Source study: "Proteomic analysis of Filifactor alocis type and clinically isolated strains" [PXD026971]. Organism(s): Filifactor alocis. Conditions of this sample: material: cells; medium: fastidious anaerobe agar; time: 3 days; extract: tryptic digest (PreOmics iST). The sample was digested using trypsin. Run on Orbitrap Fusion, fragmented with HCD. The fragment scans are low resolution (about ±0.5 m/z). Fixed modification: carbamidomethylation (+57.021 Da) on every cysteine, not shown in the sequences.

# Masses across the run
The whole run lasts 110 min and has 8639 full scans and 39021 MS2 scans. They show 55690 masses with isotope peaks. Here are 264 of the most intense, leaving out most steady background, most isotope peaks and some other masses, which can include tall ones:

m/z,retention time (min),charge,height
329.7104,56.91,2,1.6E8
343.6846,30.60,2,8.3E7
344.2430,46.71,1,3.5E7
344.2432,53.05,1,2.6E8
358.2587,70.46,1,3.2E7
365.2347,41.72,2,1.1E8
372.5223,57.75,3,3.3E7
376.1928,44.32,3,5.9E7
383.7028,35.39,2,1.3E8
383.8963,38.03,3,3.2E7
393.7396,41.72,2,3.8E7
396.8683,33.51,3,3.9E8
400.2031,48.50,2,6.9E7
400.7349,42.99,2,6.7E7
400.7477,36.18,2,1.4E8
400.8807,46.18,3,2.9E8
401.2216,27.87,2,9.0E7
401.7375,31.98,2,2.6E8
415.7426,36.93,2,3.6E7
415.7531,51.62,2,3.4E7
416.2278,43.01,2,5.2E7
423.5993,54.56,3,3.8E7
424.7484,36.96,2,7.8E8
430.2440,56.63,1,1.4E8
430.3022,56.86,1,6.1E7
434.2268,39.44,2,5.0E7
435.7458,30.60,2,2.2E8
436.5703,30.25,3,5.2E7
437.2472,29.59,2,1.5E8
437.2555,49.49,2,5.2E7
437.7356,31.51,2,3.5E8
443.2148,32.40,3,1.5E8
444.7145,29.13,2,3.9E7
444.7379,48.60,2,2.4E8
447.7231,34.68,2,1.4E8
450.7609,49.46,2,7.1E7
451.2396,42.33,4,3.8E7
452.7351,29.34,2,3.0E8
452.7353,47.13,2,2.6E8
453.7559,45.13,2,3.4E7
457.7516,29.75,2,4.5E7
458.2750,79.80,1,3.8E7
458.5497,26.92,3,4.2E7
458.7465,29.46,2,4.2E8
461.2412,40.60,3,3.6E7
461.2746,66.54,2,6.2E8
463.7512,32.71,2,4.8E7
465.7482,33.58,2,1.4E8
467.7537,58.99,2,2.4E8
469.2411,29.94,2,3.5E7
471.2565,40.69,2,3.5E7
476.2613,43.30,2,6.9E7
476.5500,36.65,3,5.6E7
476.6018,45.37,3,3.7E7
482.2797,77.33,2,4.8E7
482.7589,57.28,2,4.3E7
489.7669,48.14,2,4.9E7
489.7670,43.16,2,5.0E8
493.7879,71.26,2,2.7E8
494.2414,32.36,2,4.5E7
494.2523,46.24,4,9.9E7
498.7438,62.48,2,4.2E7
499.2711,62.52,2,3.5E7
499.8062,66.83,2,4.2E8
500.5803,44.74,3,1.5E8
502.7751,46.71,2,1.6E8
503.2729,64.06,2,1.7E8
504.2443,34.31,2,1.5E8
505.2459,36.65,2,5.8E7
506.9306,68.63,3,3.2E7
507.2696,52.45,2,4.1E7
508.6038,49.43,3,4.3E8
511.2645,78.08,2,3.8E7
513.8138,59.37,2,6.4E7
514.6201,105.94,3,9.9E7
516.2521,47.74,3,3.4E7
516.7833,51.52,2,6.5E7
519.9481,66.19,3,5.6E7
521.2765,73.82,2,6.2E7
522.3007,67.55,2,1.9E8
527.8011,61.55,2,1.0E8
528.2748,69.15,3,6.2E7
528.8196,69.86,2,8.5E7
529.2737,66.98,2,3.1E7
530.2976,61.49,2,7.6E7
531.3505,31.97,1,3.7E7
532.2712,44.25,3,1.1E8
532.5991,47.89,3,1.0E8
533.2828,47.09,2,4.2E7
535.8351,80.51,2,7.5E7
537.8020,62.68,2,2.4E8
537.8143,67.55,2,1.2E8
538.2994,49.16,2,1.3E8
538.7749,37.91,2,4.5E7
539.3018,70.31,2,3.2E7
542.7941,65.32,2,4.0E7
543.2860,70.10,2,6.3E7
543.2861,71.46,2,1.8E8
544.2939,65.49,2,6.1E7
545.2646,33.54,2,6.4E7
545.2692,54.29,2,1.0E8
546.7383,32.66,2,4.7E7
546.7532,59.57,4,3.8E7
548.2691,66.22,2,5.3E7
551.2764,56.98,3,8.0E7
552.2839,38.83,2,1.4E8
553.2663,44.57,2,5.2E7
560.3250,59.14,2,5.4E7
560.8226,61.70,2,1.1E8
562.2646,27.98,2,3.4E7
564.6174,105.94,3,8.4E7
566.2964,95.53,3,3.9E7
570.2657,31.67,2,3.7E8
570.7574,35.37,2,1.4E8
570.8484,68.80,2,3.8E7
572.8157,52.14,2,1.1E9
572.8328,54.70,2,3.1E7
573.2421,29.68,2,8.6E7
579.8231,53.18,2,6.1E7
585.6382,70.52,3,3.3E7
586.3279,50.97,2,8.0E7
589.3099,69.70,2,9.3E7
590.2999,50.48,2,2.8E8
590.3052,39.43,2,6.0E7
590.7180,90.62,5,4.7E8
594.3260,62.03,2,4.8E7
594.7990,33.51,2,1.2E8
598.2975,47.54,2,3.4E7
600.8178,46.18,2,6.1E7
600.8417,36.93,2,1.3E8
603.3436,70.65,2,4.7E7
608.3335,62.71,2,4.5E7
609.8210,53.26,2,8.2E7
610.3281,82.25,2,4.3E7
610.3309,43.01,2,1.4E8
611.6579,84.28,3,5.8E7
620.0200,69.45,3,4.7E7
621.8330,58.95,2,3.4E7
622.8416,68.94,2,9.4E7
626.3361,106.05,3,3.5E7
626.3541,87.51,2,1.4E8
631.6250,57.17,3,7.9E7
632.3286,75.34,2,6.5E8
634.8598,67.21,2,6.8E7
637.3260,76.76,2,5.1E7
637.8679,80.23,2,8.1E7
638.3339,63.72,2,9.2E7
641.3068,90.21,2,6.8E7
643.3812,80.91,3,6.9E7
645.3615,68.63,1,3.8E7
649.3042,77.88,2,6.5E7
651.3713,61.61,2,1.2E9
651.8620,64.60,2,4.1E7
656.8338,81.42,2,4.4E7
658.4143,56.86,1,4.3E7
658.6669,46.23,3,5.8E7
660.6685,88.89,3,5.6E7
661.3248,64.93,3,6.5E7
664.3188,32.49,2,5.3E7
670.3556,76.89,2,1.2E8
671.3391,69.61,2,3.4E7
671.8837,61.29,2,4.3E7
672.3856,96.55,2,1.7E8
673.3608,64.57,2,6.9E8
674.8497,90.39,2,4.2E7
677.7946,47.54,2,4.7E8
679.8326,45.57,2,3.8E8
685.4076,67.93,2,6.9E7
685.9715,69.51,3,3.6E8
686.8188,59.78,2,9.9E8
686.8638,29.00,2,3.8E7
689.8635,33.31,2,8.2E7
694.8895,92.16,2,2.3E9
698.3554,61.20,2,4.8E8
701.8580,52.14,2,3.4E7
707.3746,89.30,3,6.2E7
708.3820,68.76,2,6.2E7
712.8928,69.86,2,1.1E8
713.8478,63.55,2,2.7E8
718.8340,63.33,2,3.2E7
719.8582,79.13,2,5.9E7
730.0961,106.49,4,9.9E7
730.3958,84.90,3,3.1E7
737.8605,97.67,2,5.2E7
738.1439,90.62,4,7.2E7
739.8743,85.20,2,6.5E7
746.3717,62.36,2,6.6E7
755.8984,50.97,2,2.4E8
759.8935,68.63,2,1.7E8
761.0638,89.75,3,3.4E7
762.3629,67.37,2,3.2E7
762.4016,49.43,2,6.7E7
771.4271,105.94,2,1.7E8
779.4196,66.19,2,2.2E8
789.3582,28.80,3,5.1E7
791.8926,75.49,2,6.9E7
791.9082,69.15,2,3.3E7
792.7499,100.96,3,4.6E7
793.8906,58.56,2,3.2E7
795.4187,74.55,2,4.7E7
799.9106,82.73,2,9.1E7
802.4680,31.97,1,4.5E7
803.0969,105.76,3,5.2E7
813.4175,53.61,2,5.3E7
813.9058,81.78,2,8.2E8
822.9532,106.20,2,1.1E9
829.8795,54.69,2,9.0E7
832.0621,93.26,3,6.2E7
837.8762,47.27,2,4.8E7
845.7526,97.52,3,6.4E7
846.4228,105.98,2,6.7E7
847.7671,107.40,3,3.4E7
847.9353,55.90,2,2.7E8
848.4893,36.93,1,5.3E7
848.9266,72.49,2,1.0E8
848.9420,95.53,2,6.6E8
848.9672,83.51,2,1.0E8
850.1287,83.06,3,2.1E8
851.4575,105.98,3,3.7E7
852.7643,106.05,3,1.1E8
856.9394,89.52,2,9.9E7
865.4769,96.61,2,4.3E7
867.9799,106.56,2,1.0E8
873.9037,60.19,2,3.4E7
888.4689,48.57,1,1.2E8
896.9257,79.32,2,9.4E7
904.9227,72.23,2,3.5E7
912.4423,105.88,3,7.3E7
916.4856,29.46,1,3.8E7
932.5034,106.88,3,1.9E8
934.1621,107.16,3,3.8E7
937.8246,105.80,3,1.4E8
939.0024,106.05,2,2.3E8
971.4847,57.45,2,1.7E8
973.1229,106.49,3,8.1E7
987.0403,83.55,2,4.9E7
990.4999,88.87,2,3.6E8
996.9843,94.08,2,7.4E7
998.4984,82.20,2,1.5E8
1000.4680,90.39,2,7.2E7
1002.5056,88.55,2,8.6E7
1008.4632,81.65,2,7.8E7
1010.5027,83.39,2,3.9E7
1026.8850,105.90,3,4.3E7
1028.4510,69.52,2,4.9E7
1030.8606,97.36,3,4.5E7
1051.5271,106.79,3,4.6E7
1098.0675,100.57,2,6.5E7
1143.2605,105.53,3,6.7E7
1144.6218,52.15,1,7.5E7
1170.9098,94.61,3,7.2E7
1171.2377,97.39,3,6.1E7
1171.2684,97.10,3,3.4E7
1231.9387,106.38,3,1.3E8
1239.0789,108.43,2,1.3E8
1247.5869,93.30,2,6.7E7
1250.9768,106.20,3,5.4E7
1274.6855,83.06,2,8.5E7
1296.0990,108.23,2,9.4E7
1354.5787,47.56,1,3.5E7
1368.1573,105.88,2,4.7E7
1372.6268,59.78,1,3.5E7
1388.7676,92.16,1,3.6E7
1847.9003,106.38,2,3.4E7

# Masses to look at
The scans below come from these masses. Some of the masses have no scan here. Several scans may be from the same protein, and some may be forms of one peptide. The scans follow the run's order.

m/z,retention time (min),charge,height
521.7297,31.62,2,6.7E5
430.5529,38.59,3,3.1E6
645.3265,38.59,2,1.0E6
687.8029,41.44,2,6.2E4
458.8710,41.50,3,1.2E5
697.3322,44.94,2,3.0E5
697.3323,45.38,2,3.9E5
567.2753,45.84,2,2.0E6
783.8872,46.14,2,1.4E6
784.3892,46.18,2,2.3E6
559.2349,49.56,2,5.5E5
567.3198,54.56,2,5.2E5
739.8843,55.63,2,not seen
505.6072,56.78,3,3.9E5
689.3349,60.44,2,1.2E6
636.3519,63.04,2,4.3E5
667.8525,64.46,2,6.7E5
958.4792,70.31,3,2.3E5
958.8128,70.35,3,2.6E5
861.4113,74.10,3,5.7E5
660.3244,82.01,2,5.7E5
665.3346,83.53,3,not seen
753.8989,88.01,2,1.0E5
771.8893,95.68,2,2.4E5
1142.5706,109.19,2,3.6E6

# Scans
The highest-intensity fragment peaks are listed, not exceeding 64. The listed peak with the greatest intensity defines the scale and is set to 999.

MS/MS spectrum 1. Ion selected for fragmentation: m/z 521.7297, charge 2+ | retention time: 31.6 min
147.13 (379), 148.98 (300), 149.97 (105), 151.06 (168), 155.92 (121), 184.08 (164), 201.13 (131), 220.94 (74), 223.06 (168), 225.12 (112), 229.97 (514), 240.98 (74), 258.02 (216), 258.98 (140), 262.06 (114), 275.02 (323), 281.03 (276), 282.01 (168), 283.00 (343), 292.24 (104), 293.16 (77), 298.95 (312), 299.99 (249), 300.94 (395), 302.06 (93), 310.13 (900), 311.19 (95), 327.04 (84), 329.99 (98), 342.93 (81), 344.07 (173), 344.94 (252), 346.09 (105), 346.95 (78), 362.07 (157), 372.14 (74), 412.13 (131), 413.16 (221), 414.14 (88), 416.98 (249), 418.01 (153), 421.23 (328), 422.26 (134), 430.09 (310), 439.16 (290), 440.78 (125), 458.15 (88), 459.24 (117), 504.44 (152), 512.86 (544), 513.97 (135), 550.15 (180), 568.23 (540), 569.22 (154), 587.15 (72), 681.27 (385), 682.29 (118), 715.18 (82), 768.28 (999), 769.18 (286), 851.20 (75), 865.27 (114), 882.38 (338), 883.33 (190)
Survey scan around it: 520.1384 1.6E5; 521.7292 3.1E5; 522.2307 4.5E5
ID: CNSLEEYK
Confidence: secure
Other possibilities: none
Matched peaks:
147.13,y1
310.13,y2
439.16,y3
568.23,y4
681.27,y5
768.28,y6
882.38,y7
275.02,b2
362.07,b3
258.02,b2-NH3
344.07,b3-H2O
344.94,b3-NH3
458.15,b4-NH3
587.15,b5-NH3
715.18,b6-H2O
512.86,parent-H2O(2+)
569.22,y4+i
682.29,y5+i
769.18,y6+i
883.33,y7+i

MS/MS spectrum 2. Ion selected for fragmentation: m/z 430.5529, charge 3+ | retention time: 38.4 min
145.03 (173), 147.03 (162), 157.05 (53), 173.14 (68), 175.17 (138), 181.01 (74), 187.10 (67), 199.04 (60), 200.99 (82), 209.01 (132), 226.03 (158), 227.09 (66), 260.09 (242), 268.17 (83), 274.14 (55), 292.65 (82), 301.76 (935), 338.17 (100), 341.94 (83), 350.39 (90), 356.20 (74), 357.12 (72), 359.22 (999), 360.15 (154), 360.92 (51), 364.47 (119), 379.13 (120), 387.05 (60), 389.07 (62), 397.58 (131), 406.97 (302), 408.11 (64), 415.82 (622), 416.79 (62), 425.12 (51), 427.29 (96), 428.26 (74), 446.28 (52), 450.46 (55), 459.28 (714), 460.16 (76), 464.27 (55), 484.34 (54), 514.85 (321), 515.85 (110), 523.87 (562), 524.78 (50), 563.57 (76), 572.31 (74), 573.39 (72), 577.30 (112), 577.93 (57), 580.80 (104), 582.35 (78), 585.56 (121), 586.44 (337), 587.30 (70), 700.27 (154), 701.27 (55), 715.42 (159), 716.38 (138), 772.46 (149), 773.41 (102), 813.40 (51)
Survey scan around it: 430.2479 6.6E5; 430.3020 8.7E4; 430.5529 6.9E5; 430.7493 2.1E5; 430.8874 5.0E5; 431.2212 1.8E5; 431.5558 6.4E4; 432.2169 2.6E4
ID: ENESLDSALRR
Confidence: secure
Other possibilities: none
Matched peaks:
175.17,y1
301.76,y5(2+)
359.22,y6(2+)
415.82,y7(2+)
459.28,y8(2+)
523.87,y9(2+)
580.80,y10(2+)
427.29,y3-NH3
350.39,y6-H2O(2+)
406.97,y7-H2O(2+)
226.03,b2-H2O
356.20,b3-NH3
379.13,b7-H2O(2+)

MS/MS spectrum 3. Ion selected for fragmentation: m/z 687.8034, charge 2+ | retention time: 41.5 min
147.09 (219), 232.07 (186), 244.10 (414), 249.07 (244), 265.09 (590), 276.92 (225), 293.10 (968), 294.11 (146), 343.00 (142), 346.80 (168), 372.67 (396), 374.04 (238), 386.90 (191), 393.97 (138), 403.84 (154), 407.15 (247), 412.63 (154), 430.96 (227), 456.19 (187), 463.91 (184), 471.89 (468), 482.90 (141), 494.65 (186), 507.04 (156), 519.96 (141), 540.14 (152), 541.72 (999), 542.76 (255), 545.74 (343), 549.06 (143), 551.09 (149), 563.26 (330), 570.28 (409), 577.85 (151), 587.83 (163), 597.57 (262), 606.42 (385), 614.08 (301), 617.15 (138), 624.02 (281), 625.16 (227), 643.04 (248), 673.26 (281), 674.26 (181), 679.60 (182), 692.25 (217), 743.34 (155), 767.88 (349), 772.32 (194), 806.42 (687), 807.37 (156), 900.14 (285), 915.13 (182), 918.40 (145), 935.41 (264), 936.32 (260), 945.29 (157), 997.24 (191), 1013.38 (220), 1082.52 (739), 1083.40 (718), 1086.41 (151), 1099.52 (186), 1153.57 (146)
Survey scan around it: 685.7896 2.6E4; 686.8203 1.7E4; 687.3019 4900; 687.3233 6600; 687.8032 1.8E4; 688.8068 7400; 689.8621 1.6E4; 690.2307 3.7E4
ID: YEFENEMREK
Confidence: secure
Other possibilities: none
Matched peaks:
147.09,y1
563.26,y4
692.25,y5
346.80,y5(2+)
806.42,y6
403.84,y6(2+)
935.41,y7
1082.52,y8
541.72,y8(2+)
606.42,y9(2+)
293.10,b2
1099.52,b8
918.40,y7-NH3
265.09,a2
807.37,y6+i

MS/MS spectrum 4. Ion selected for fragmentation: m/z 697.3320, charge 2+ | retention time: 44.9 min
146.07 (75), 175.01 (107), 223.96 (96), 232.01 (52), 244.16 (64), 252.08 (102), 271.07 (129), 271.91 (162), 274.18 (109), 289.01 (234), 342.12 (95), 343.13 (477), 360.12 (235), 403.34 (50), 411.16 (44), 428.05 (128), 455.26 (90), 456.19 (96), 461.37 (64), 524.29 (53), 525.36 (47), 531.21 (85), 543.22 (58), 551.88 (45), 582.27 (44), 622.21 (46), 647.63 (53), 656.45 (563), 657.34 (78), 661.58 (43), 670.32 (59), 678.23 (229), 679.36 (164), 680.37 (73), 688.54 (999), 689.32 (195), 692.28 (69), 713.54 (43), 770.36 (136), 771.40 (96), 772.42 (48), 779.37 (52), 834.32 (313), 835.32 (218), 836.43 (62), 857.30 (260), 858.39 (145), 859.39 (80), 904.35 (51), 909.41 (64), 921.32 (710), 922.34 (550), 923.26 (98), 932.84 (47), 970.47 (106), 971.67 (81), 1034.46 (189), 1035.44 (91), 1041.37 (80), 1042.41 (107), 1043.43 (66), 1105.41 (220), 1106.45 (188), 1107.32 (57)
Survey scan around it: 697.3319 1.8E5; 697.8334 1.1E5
ID: QCALSGVM(+15.99)QEVR
Confidence: secure
Other possibilities: none
Matched peaks:
175.01,y1
274.18,y2
403.34,y3
531.21,y4
678.23,y5
834.32,y7
921.32,y8
461.37,y8(2+)
1034.46,y9
1105.41,y10
289.01,b2
360.12,b3
904.35,y8-NH3
271.07,b2-H2O
271.91,b2-NH3
342.12,b3-H2O
343.13,b3-NH3
455.26,b4-H2O
456.19,b4-NH3
543.22,b5-NH3
688.54,parent-H2O(2+)
835.32,y7+i
1035.44,y9+i
1106.45,y10+i

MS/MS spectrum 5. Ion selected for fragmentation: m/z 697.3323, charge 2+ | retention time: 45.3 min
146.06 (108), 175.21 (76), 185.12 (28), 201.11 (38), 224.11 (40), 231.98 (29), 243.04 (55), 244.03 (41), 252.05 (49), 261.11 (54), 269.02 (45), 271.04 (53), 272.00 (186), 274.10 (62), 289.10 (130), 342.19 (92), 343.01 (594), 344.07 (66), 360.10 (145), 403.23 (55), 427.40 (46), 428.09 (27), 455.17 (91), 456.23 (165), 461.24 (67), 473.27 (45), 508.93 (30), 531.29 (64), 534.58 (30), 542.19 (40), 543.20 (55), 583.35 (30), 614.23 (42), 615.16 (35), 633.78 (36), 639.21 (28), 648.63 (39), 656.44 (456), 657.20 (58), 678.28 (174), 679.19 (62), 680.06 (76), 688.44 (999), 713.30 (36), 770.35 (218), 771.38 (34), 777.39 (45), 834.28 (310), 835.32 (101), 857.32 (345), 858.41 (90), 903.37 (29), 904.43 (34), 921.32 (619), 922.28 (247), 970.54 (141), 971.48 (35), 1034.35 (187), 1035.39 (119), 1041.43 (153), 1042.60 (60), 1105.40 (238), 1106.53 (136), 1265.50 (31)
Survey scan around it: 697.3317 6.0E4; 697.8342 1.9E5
Same precursor as scan 4 and at about the same time. Recurring here: that scan's y3, y4, y5, y7, y8, y8(2+), y9 and y10.
ID: QCALSGVM(+15.99)QEVR
Confidence: secure
Other possibilities: none
Matched peaks:
175.21,y1
274.10,y2
403.23,y3
531.29,y4
678.28,y5
777.39,y6
834.28,y7
921.32,y8
461.24,y8(2+)
1034.35,y9
1105.40,y10
1265.50,y11
289.10,b2
360.10,b3
473.27,b4
903.37,y8-H2O
904.43,y8-NH3
271.04,b2-H2O
272.00,b2-NH3
342.19,b3-H2O
343.01,b3-NH3
455.17,b4-H2O
456.23,b4-NH3
542.19,b5-H2O
543.20,b5-NH3
261.11,a2
688.44,parent-H2O(2+)
679.19,y5+i
835.32,y7+i
922.28,y8+i
1035.39,y9+i
1106.53,y10+i

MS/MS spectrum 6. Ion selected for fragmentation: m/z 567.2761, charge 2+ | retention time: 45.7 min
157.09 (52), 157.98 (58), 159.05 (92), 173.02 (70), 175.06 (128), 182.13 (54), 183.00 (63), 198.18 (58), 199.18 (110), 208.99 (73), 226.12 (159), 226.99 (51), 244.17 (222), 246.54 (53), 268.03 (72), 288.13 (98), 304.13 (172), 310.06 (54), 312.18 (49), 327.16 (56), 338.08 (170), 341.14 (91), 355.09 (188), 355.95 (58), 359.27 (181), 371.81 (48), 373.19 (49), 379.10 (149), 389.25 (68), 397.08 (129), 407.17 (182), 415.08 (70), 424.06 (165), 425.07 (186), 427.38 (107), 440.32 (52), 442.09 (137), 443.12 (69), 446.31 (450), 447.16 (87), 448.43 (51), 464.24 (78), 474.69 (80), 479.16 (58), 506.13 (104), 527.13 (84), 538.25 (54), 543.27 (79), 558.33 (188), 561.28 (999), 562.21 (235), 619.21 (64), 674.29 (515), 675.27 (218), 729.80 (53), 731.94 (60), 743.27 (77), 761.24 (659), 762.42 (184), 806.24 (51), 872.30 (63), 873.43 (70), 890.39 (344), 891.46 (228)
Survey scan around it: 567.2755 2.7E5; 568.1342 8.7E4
ID: ENESLDSALR
Confidence: secure
Other possibilities: none
Matched peaks:
175.06,y1
288.13,y2
359.27,y3
446.31,y4
561.28,y5
674.29,y6
761.24,y7
890.39,y8
244.17,b2
373.19,b3
157.09,y1-H2O
157.98,y1-NH3
341.14,y3-H2O
543.27,y5-H2O
873.43,y8-NH3
226.12,b2-H2O
355.09,b3-H2O
442.09,b4-H2O
558.33,parent-H2O(2+)
447.16,y4+i
562.21,y5+i
675.27,y6+i
762.42,y7+i
891.46,y8+i

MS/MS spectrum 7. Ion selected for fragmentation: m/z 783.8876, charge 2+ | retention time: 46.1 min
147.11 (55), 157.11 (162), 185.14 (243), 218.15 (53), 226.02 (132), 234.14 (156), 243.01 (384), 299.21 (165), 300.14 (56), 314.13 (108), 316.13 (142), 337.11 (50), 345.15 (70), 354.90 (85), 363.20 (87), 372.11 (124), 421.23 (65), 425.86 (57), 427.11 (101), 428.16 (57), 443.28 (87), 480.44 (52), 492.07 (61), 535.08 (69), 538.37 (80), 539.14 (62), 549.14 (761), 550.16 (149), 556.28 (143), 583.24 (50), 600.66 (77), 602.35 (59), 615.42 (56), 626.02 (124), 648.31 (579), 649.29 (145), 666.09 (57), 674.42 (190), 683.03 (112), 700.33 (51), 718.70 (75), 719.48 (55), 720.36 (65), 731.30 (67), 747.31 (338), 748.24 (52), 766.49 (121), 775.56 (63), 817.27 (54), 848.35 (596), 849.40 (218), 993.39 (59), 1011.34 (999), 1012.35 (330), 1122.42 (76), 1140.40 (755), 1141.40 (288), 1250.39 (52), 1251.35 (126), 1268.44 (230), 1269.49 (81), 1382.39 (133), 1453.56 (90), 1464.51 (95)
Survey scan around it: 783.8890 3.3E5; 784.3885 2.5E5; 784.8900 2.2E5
ID: IANQEYTVVGEESK
Confidence: secure
Other possibilities: none
Matched peaks:
147.11,y1
234.14,y2
363.20,y3
492.07,y4
549.14,y5
648.31,y6
747.31,y7
848.35,y8
1011.34,y9
1140.40,y10
1268.44,y11
1382.39,y12
1453.56,y13
185.14,b2
299.21,b3
427.11,b4
556.28,b5
345.15,y3-H2O
993.39,y9-H2O
1122.42,y10-H2O
1250.39,y11-H2O
1251.35,y11-NH3
683.03,y12-H2O(2+)
538.37,b5-H2O
157.11,a2
550.16,y5+i
649.29,y6+i
748.24,y7+i
849.40,y8+i
1012.35,y9+i
1141.40,y10+i
1269.49,y11+i

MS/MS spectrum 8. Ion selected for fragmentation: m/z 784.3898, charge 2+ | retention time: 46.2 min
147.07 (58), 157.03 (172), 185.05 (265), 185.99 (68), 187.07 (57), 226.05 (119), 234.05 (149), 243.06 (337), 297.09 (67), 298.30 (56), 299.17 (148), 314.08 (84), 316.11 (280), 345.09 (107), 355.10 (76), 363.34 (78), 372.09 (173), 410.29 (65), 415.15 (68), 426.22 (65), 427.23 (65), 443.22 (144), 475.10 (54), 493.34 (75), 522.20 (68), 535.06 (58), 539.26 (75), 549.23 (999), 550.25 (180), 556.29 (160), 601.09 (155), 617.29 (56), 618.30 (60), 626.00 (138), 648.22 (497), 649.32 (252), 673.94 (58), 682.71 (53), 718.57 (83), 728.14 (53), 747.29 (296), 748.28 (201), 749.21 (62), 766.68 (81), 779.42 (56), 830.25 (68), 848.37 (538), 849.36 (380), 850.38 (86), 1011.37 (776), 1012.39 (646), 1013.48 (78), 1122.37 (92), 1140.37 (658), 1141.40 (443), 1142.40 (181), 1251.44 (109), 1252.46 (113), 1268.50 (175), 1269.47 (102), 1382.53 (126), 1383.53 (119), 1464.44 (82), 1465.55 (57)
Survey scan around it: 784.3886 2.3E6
ID: IANQEYTVVGEESK with an M+1 precursor
Confidence: secure
Other possibilities: none
Matched peaks:
147.07,y1
234.05,y2
549.23,y5
648.22,y6
747.29,y7
848.37,y8
1011.37,y9
1140.37,y10
1268.50,y11
1382.53,y12
185.05,b2
299.17,b3
427.23,b4
556.29,b5
345.09,y3-H2O
475.10,y4-NH3
830.25,y8-H2O
1122.37,y10-H2O
1251.44,y11-NH3
682.71,y12-H2O(2+)
539.26,b5-NH3
157.03,a2
550.25,y5+i
649.32,y6+i
849.36,y8+i
1141.40,y10+i
1269.47,y11+i
1383.53,y12+i

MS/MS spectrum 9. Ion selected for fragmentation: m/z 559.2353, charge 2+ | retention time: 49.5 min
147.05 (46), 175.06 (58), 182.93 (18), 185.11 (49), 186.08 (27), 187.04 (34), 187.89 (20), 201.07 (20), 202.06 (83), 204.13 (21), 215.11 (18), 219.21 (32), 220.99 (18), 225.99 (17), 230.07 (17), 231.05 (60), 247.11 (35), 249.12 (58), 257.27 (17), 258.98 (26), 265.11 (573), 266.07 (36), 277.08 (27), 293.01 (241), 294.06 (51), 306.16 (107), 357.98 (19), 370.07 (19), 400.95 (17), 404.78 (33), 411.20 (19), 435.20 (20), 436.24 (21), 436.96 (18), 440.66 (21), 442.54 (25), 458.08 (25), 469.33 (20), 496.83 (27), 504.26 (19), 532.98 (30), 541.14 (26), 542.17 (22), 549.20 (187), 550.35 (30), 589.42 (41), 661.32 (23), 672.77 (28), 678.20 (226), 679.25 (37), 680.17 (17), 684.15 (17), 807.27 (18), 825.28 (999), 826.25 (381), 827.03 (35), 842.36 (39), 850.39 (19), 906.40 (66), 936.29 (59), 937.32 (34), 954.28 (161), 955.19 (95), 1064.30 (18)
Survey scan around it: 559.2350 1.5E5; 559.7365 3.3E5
Against scan 3, the neutral mass is about 257.14 Da lighter. Recurring here: scan 3's b2. Shifted by that mass: that scan's y4 to 306.16 (y2 here), y5 to 435.20 (y3 here), y6 to 549.20 (y4 here), y7 to 678.20 (y5 here), y8 to 825.28 (y6 here).
ID: YEFENEMR
Confidence: secure
Other possibilities: none
Matched peaks:
175.06,y1
306.16,y2
435.20,y3
549.20,y4
678.20,y5
825.28,y6
954.28,y7
293.01,b2
936.29,y7-H2O
265.11,a2
541.14,a4
679.25,y5+i
826.25,y6+i
955.19,y7+i

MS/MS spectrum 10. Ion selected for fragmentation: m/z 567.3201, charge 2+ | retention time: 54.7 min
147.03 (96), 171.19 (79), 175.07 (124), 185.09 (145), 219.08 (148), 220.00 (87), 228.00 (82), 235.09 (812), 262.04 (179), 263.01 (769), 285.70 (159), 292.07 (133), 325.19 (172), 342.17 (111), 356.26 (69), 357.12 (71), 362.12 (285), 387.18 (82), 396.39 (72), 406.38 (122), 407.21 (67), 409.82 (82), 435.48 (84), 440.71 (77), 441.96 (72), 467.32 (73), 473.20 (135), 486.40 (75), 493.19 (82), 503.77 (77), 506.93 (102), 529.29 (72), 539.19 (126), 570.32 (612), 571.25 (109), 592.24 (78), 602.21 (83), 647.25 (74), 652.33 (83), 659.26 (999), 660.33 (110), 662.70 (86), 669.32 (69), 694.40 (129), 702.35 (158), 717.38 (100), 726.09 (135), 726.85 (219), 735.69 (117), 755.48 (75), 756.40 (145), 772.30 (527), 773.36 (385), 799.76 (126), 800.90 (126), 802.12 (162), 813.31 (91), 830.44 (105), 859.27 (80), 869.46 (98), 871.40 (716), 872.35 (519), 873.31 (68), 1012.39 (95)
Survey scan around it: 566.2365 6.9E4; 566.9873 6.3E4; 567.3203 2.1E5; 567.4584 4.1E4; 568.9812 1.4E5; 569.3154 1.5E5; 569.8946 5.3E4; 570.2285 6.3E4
ID: YVVIGEGQIR
Confidence: secure
Other possibilities: none
Matched peaks:
175.07,y1
473.20,y4
602.21,y5
659.26,y6
772.30,y7
871.40,y8
263.01,b2
362.12,b3
235.09,a2
660.33,y6+i

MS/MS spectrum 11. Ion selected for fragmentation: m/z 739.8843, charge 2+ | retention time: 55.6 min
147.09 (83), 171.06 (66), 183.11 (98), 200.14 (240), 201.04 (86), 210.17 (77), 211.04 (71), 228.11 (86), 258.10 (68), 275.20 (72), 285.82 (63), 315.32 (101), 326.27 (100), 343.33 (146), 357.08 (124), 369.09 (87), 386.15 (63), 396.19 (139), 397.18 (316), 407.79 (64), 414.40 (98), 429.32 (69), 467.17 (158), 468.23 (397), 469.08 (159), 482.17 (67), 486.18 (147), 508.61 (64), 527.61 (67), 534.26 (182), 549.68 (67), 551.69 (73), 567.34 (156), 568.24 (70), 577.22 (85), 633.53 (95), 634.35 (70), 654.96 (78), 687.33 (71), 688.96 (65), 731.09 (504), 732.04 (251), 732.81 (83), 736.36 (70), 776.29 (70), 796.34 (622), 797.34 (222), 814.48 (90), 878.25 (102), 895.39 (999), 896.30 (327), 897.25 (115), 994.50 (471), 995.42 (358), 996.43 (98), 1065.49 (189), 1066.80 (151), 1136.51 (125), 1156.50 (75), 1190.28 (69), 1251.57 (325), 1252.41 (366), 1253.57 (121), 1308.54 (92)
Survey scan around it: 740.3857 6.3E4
ID: QVDAAVVYVNASSR
Confidence: secure
Other possibilities: none
Matched peaks:
534.26,y5
796.34,y7
895.39,y8
994.50,y9
1065.49,y10
1136.51,y11
1251.57,y12
228.11,b2
210.17,b2-H2O
396.19,b4-H2O
397.18,b4-NH3
467.17,b5-H2O
468.23,b5-NH3
567.34,b6-NH3
200.14,a2
386.15,a4
731.09,parent-H2O(2+)
469.08,b5-NH3+i
568.24,b6-NH3+i
797.34,y7+i
896.30,y8+i
995.42,y9+i

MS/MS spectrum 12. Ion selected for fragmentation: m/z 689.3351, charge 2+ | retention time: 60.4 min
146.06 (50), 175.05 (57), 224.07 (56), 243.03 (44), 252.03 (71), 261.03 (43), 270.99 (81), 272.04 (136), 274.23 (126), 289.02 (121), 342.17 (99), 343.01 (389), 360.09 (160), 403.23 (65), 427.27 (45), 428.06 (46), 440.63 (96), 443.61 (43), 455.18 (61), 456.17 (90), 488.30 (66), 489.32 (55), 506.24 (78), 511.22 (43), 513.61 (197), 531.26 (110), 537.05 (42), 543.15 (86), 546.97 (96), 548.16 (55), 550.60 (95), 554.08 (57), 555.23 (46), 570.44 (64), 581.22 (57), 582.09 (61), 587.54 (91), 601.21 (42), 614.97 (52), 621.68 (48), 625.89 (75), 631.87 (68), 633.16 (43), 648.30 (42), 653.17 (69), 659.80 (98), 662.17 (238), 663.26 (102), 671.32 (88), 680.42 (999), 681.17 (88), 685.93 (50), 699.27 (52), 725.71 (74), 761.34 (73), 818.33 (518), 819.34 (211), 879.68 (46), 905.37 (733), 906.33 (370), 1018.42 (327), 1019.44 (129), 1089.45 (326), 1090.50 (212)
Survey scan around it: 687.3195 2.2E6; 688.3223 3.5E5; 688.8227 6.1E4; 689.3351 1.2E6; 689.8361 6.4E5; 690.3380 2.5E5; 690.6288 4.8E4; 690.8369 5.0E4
Compared with scan 4, the neutral mass is about 15.99 Da lighter. Recurring here: that scan's b2, b3, y1, y2, y3 and y4. Shifted by that mass: scan 4's y5 to 662.17, y7 to 818.33, y8 to 905.37, y9 to 1018.42, y10 to 1089.45.
ID: QCALSGVMQEVR
Confidence: secure
Other possibilities: none
Matched peaks:
175.05,y1
274.23,y2
403.23,y3
531.26,y4
662.17,y5
761.34,y6
818.33,y7
905.37,y8
1018.42,y9
1089.45,y10
289.02,b2
360.09,b3
270.99,b2-H2O
272.04,b2-NH3
342.17,b3-H2O
343.01,b3-NH3
455.18,b4-H2O
456.17,b4-NH3
543.15,b5-NH3
699.27,b7-NH3
261.03,a2
680.42,parent-H2O(2+)
663.26,y5+i
819.34,y7+i
906.33,y8+i
1019.44,y9+i
1090.50,y10+i

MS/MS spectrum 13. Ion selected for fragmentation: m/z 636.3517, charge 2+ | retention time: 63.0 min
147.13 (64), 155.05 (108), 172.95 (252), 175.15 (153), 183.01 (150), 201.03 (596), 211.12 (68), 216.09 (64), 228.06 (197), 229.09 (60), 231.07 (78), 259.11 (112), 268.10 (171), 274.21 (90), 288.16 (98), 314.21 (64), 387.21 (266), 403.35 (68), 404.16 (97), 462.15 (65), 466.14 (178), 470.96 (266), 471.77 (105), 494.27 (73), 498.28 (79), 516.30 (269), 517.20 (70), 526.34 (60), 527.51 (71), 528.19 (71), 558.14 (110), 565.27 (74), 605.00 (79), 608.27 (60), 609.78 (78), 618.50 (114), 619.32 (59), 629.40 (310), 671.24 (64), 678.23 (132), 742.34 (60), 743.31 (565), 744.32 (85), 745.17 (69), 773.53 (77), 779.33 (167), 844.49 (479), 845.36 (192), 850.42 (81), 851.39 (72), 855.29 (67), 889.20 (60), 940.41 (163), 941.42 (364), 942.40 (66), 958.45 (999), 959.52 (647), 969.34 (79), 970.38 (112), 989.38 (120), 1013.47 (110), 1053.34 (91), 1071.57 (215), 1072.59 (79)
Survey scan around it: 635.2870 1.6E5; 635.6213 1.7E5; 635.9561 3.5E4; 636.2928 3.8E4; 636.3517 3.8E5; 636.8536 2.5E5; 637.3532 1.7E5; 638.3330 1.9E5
ID: EAINTNLELVR
Confidence: secure
Other possibilities: none
Matched peaks:
175.15,y1
274.21,y2
387.21,y3
516.30,y4
629.40,y5
743.31,y6
844.49,y7
958.45,y8
1071.57,y9
201.03,b2
314.21,b3
498.28,y4-H2O
940.41,y8-H2O
941.42,y8-NH3
183.01,b2-H2O
172.95,a2
517.20,y4+i
744.32,y6+i
845.36,y7+i
942.40,y8-NH3+i
959.52,y8+i
1072.59,y9+i

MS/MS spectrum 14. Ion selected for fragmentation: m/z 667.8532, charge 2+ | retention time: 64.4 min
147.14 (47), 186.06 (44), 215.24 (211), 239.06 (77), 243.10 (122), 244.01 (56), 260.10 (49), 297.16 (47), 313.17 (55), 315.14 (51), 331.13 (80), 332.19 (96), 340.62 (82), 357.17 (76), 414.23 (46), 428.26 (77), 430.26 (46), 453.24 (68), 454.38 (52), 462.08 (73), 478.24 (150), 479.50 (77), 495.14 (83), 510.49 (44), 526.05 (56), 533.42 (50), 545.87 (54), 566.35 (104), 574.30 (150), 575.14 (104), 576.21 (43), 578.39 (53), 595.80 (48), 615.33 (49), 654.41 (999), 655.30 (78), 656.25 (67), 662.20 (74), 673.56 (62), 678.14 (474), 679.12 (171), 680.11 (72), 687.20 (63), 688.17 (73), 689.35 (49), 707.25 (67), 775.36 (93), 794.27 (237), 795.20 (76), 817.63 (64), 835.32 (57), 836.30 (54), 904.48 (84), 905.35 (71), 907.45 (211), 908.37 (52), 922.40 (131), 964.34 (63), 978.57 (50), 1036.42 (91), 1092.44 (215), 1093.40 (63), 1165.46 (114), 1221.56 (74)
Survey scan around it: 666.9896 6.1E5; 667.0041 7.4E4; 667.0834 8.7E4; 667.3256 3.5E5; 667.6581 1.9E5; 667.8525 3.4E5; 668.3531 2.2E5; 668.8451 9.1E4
ID: IENALDIAYNAK
Confidence: secure
Other possibilities: none
Matched peaks:
147.14,y1
332.19,y3
495.14,y4
566.35,y5
340.62,y6(2+)
794.27,y7
907.45,y8
978.57,y9
1092.44,y10
1221.56,y11
243.10,b2
357.17,b3
428.26,b4
315.14,y3-NH3
478.24,y4-NH3
215.24,a2
795.20,y7+i
908.37,y8+i
1093.40,y10+i

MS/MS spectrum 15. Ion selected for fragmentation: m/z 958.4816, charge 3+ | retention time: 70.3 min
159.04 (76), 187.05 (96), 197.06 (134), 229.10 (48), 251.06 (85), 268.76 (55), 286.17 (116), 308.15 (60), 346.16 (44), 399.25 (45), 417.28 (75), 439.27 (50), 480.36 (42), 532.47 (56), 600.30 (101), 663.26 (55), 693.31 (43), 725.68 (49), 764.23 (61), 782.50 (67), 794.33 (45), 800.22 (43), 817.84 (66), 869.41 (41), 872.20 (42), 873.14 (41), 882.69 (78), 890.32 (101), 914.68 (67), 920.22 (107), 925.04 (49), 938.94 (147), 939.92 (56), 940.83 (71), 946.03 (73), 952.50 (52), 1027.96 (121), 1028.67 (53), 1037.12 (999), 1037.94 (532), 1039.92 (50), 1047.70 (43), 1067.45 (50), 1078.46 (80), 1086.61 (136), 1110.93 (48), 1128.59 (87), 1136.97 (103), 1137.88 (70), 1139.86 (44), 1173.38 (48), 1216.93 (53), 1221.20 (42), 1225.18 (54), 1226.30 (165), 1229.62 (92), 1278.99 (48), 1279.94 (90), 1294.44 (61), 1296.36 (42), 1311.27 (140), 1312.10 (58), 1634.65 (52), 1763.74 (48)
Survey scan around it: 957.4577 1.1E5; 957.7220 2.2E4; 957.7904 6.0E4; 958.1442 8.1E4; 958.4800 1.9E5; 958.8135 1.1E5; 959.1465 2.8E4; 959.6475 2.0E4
ID: SVVENATVPVIETGTGNCHLYVDAQAK with an M+1 precursor
Confidence: secure
Other possibilities: none
Matched peaks:
346.16,y3
417.28,y4
794.33,y7
1634.65,y15
817.84,y15(2+)
1763.74,y16
882.69,y16(2+)
938.94,y17(2+)
1037.12,y19(2+)
1086.61,y20(2+)
1136.97,y21(2+)
1229.62,y23(2+)
1294.44,y24(2+)
187.05,b2
286.17,b3
600.30,b6
800.22,b8
1039.92,b20(2+)
399.25,y4-H2O
1027.96,y19-H2O(2+)
159.04,a2
890.32,y8-NH3 or y25-H2O(3+)

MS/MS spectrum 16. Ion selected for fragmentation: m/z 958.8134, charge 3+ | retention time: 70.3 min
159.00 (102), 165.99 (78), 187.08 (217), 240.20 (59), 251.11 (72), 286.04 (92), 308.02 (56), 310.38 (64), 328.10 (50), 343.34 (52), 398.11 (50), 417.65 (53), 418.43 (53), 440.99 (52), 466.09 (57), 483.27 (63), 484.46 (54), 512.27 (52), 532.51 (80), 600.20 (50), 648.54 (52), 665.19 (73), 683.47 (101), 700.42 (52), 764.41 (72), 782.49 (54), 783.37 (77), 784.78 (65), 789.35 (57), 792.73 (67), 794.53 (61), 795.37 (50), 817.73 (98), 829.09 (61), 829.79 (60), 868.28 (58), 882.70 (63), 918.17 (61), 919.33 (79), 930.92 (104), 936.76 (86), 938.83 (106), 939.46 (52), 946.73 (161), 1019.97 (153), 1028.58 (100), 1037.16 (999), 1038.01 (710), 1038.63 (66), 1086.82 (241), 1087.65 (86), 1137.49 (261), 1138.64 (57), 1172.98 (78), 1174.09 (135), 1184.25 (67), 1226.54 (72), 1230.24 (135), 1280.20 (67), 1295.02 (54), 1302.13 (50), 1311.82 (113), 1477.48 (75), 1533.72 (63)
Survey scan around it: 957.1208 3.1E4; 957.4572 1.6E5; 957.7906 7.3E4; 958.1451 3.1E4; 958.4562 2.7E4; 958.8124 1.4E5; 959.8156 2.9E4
ID: SVVENATVPVIETGTGNCHLYVDAQAK with an M+2 precursor
Confidence: probable
Other possibilities: none
Matched peaks:
532.51,y5
794.53,y7
1533.72,y14
817.73,y15(2+)
882.70,y16(2+)
938.83,y17(2+)
1037.16,y19(2+)
1086.82,y20(2+)
1137.49,y21(2+)
187.08,b2
286.04,b3
600.20,b6
328.10,y3-H2O
683.47,b7-H2O
783.37,b8-NH3
159.00,a2

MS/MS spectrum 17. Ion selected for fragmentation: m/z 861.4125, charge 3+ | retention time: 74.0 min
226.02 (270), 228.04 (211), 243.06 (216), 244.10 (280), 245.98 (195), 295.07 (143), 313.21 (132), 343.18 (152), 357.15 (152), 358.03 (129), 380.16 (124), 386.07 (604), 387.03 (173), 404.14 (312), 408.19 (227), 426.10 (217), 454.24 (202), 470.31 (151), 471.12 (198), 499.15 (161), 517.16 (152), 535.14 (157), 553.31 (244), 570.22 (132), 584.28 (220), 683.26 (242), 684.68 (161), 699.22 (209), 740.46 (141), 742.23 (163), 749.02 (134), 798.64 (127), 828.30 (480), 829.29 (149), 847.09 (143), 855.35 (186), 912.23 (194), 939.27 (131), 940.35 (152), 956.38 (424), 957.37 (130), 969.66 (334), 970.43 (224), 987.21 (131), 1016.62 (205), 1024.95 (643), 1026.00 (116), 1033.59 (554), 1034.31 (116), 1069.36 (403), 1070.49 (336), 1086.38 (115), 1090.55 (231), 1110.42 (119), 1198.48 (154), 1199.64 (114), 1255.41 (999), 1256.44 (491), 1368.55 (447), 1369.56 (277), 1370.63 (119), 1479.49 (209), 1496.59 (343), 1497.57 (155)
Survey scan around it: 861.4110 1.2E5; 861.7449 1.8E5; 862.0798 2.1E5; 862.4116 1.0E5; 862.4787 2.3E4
ID: ENCIQDLNVQLGELQEDNSHVK
Confidence: secure
Other possibilities: none
Matched peaks:
245.98,y2
470.31,y4
584.28,y5
699.22,y6
828.30,y7
956.38,y8
1069.36,y9
1198.48,y10
1255.41,y11
1368.55,y12
684.68,y12(2+)
1496.59,y13
749.02,y13(2+)
798.64,y14(2+)
912.23,y16(2+)
969.66,y17(2+)
1033.59,y18(2+)
1090.55,y19(2+)
244.10,b2
404.14,b3
517.16,b4
987.21,b8
1086.38,b9
228.04,y2-H2O
939.27,y8-NH3
226.02,b2-H2O
386.07,b3-H2O
499.15,b4-H2O
742.23,b6-H2O
829.29,y7+i
957.37,y8+i
1070.49,y9+i
1199.64,y10+i
1256.44,y11+i
1369.56,y12+i
1497.57,y13+i

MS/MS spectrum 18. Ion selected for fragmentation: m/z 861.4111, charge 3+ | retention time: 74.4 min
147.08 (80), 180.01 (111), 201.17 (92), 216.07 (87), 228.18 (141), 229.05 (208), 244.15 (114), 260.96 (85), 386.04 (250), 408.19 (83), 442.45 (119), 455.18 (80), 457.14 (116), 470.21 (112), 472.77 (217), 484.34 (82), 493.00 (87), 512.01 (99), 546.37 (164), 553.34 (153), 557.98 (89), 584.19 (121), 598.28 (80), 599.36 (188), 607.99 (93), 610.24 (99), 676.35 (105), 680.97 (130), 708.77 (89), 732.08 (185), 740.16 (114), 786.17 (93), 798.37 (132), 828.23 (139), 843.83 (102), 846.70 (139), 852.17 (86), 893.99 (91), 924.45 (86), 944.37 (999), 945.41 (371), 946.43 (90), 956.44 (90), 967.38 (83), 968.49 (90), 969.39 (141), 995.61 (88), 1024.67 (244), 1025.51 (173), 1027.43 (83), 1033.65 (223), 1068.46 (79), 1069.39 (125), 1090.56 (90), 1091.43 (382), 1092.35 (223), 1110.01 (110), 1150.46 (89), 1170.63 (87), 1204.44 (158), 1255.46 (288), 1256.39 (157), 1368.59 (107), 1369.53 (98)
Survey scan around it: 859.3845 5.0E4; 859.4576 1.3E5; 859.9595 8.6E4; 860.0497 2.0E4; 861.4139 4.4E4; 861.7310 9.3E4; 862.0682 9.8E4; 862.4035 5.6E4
Same precursor as scan 17 and at about the same time. The peaks in common include that scan's y5, y7, y8, y9, y11, y12, y14(2+) and y18(2+).
ID: ENCIQDLNVQLGELQEDNSHVK
Confidence: secure
Other possibilities: none
Matched peaks:
147.08,y1
470.21,y4
584.19,y5
828.23,y7
956.44,y8
1069.39,y9
1255.46,y11
1368.59,y12
457.14,y12(3+)
798.37,y14(2+)
1033.65,y18(2+)
244.15,b2
229.05,y2-NH3
386.04,b3-H2O
1068.46,b9-H2O
1091.43,b19-H2O(2+)
216.07,a2
969.39,y17(2+) or b8-H2O
1256.39,y11+i
1369.53,y12+i

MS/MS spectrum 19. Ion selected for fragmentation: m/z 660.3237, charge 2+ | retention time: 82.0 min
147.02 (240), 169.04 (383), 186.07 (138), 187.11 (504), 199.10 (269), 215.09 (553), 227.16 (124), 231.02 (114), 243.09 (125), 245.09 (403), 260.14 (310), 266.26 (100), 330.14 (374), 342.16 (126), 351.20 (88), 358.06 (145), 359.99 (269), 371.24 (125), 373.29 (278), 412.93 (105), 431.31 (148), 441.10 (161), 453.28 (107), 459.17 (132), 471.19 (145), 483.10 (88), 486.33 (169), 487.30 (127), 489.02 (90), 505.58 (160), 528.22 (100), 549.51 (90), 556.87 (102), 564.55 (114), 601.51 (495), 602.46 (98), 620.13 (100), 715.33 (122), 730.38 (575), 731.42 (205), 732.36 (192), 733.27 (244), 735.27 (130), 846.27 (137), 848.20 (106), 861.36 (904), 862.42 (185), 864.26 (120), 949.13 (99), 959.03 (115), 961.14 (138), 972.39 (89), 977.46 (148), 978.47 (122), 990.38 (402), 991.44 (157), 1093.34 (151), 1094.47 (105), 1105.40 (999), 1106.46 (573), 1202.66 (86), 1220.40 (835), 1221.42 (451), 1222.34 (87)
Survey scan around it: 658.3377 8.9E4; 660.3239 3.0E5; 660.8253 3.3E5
ID: VDDEMEDLLLK
Confidence: secure
Other possibilities: none
Matched peaks:
147.02,y1
260.14,y2
373.29,y3
486.33,y4
601.51,y5
730.38,y6
861.36,y7
990.38,y8
1105.40,y9
1220.40,y10
215.09,b2
330.14,b3
459.17,b4
243.09,y2-NH3
972.39,y8-H2O
441.10,b4-H2O
187.11,a2
431.31,y7(2+) or a4
602.46,y5+i
731.42,y6+i
862.42,y7+i
991.44,y8+i
1106.46,y9+i
1221.42,y10+i

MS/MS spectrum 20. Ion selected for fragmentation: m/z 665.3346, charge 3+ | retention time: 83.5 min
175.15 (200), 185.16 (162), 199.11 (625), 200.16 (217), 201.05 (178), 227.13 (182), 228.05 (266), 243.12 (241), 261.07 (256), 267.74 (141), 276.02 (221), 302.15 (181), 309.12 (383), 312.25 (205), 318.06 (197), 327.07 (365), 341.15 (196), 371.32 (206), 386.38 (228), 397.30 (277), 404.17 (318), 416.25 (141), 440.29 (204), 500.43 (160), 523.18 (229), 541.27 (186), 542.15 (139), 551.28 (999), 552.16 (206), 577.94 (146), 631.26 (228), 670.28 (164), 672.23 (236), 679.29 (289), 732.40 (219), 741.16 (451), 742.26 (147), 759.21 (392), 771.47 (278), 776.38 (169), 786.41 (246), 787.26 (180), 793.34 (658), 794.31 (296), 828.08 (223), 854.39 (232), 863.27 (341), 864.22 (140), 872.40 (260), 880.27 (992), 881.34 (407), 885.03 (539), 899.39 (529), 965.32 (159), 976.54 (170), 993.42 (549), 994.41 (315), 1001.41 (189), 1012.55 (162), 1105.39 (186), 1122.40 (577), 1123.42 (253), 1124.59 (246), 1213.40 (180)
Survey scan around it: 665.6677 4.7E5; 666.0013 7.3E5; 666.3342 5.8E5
ID: ESQLTEAIELSNQFQTR
Confidence: secure
Other possibilities: none
Matched peaks:
175.15,y1
276.02,y2
404.17,y3
551.28,y4
679.29,y5
793.34,y6
397.30,y6(2+)
880.27,y7
993.42,y8
1122.40,y9
759.21,b7
872.40,b8
1001.41,b9
199.11,b2-H2O
327.07,b3-H2O
541.27,b5-H2O
670.28,b6-H2O
854.39,b8-H2O
552.16,y4+i
794.31,y6+i
881.34,y7+i
994.41,y8+i
1123.42,y9+i

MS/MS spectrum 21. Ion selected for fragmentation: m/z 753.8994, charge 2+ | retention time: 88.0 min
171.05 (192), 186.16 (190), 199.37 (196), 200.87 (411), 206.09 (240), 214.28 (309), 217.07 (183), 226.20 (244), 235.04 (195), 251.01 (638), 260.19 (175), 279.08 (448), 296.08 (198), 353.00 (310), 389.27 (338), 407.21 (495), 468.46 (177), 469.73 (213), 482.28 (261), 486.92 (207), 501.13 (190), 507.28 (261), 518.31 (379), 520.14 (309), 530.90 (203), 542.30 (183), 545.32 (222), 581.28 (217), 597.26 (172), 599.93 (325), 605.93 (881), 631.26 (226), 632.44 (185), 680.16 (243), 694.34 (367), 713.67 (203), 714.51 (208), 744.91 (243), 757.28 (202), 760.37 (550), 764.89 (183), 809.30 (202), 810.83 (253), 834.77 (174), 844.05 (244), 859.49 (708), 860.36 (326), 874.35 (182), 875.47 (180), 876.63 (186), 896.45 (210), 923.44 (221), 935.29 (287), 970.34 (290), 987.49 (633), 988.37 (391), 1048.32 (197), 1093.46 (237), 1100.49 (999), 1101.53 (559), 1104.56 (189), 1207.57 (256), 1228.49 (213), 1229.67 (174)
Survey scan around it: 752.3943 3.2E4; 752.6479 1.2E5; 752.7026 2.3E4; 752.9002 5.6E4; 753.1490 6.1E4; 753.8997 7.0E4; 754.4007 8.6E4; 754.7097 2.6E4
ID: MFQLQVEIEELK
Confidence: secure
Other possibilities: none
Matched peaks:
260.19,y2
389.27,y3
518.31,y4
760.37,y6
859.49,y7
987.49,y8
1100.49,y9
1228.49,y10
279.08,b2
407.21,b3
520.14,b4
501.13,y4-NH3
251.01,a2
631.26,y5 or b5-NH3
744.91,parent-H2O(2+)
860.36,y7+i
988.37,y8+i
1101.53,y9+i
1229.67,y10+i

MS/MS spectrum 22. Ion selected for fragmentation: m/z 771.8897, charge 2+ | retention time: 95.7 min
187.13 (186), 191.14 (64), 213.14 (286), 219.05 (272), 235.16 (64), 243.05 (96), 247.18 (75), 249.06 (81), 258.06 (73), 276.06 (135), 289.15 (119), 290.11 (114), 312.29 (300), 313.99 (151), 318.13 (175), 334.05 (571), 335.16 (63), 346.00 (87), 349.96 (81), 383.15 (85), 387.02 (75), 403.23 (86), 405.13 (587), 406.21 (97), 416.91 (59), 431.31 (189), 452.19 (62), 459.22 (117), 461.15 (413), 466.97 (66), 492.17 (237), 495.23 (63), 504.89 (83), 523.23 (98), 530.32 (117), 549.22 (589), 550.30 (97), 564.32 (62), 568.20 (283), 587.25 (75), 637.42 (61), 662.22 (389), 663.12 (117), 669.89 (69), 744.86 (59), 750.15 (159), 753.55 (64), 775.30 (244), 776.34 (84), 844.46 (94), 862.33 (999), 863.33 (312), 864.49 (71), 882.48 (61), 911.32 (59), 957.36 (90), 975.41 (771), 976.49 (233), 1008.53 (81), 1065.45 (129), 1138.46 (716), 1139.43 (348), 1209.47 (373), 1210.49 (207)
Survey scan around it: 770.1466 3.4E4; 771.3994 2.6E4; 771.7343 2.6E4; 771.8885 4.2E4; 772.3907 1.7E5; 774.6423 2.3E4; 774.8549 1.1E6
ID: DAFAYLSIIGSEEK
Confidence: secure
Other possibilities: none
Matched peaks:
276.06,y2
492.17,y4
549.22,y5
662.22,y6
775.30,y7
862.33,y8
975.41,y9
1209.47,y11
334.05,b3
568.20,b5
258.06,y2-H2O
957.36,y9-H2O
669.89,y12-H2O(2+)
405.13,y3 or b4
1138.46,y10 or b11
550.30,y5+i
663.12,y6+i
776.34,y7+i
863.33,y8+i
976.49,y9+i
1210.49,y11+i

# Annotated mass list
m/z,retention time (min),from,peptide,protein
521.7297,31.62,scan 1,CNSLEEYK,Cell division protein ZapA (D6GRB6)
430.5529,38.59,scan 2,ENESLDSALRR,rpsU
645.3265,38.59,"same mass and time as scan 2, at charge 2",ENESLDSALRR,rpsU
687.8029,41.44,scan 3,YEFENEMREK,Cell division protein ZapA (D6GRB6)
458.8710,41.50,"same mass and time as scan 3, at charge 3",YEFENEMREK,Cell division protein ZapA (D6GRB6)
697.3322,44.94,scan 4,QCALSGVM(+15.99)QEVR,rpsU
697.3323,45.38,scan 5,QCALSGVM(+15.99)QEVR,rpsU
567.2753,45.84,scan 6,ENESLDSALR,rpsU
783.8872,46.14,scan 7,IANQEYTVVGEESK,Cell division protein ZapA (D6GRB6)
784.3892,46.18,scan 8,IANQEYTVVGEESK with an M+1 precursor,Cell division protein ZapA (D6GRB6)
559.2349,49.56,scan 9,YEFENEMR,Cell division protein ZapA (D6GRB6)
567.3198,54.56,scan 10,YVVIGEGQIR,proA
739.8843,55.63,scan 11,QVDAAVVYVNASSR,proA
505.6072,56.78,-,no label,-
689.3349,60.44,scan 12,QCALSGVMQEVR,rpsU
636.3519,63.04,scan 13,EAINTNLELVR,proA
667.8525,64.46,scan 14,IENALDIAYNAK,proA
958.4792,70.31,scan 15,SVVENATVPVIETGTGNCHLYVDAQAK with an M+1 precursor,proA
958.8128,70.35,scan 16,SVVENATVPVIETGTGNCHLYVDAQAK with an M+2 precursor,proA
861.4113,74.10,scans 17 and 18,ENCIQDLNVQLGELQEDNSHVK,Cell division protein ZapA (D6GRB6)
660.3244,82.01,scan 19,VDDEMEDLLLK,Cell division protein ZapA (D6GRB6)
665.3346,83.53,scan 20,ESQLTEAIELSNQFQTR,Cell division protein ZapA (D6GRB6)
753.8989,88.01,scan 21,MFQLQVEIEELK,Cell division protein ZapA (D6GRB6)
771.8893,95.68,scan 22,DAFAYLSIIGSEEK,proA
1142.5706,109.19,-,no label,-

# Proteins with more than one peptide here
- Scans 1, 3, 7, 8, 9, 17, 18, 19, 20 and 21: 8 peptides of Cell division protein ZapA (HMPREF0389_00121, D6GRB6). These scans cover residues 8-21, 31-41, 76-83, 94-115 and 119-157 of its 161 residues.
- Scans 2, 4, 5, 6 and 12: 3 peptides of Small ribosomal subunit protein bS21 (rpsU, D6GS20). These scans cover residues 9-19 and 23-34 of its 58 residues.
- Scans 10, 11, 13, 14, 15, 16 and 22: 6 peptides of Gamma-glutamyl phosphate reductase (proA, D6GSA3). These scans cover residues 18-31, 154-164, 215-253, 360-373 and 409-418 of its 418 residues.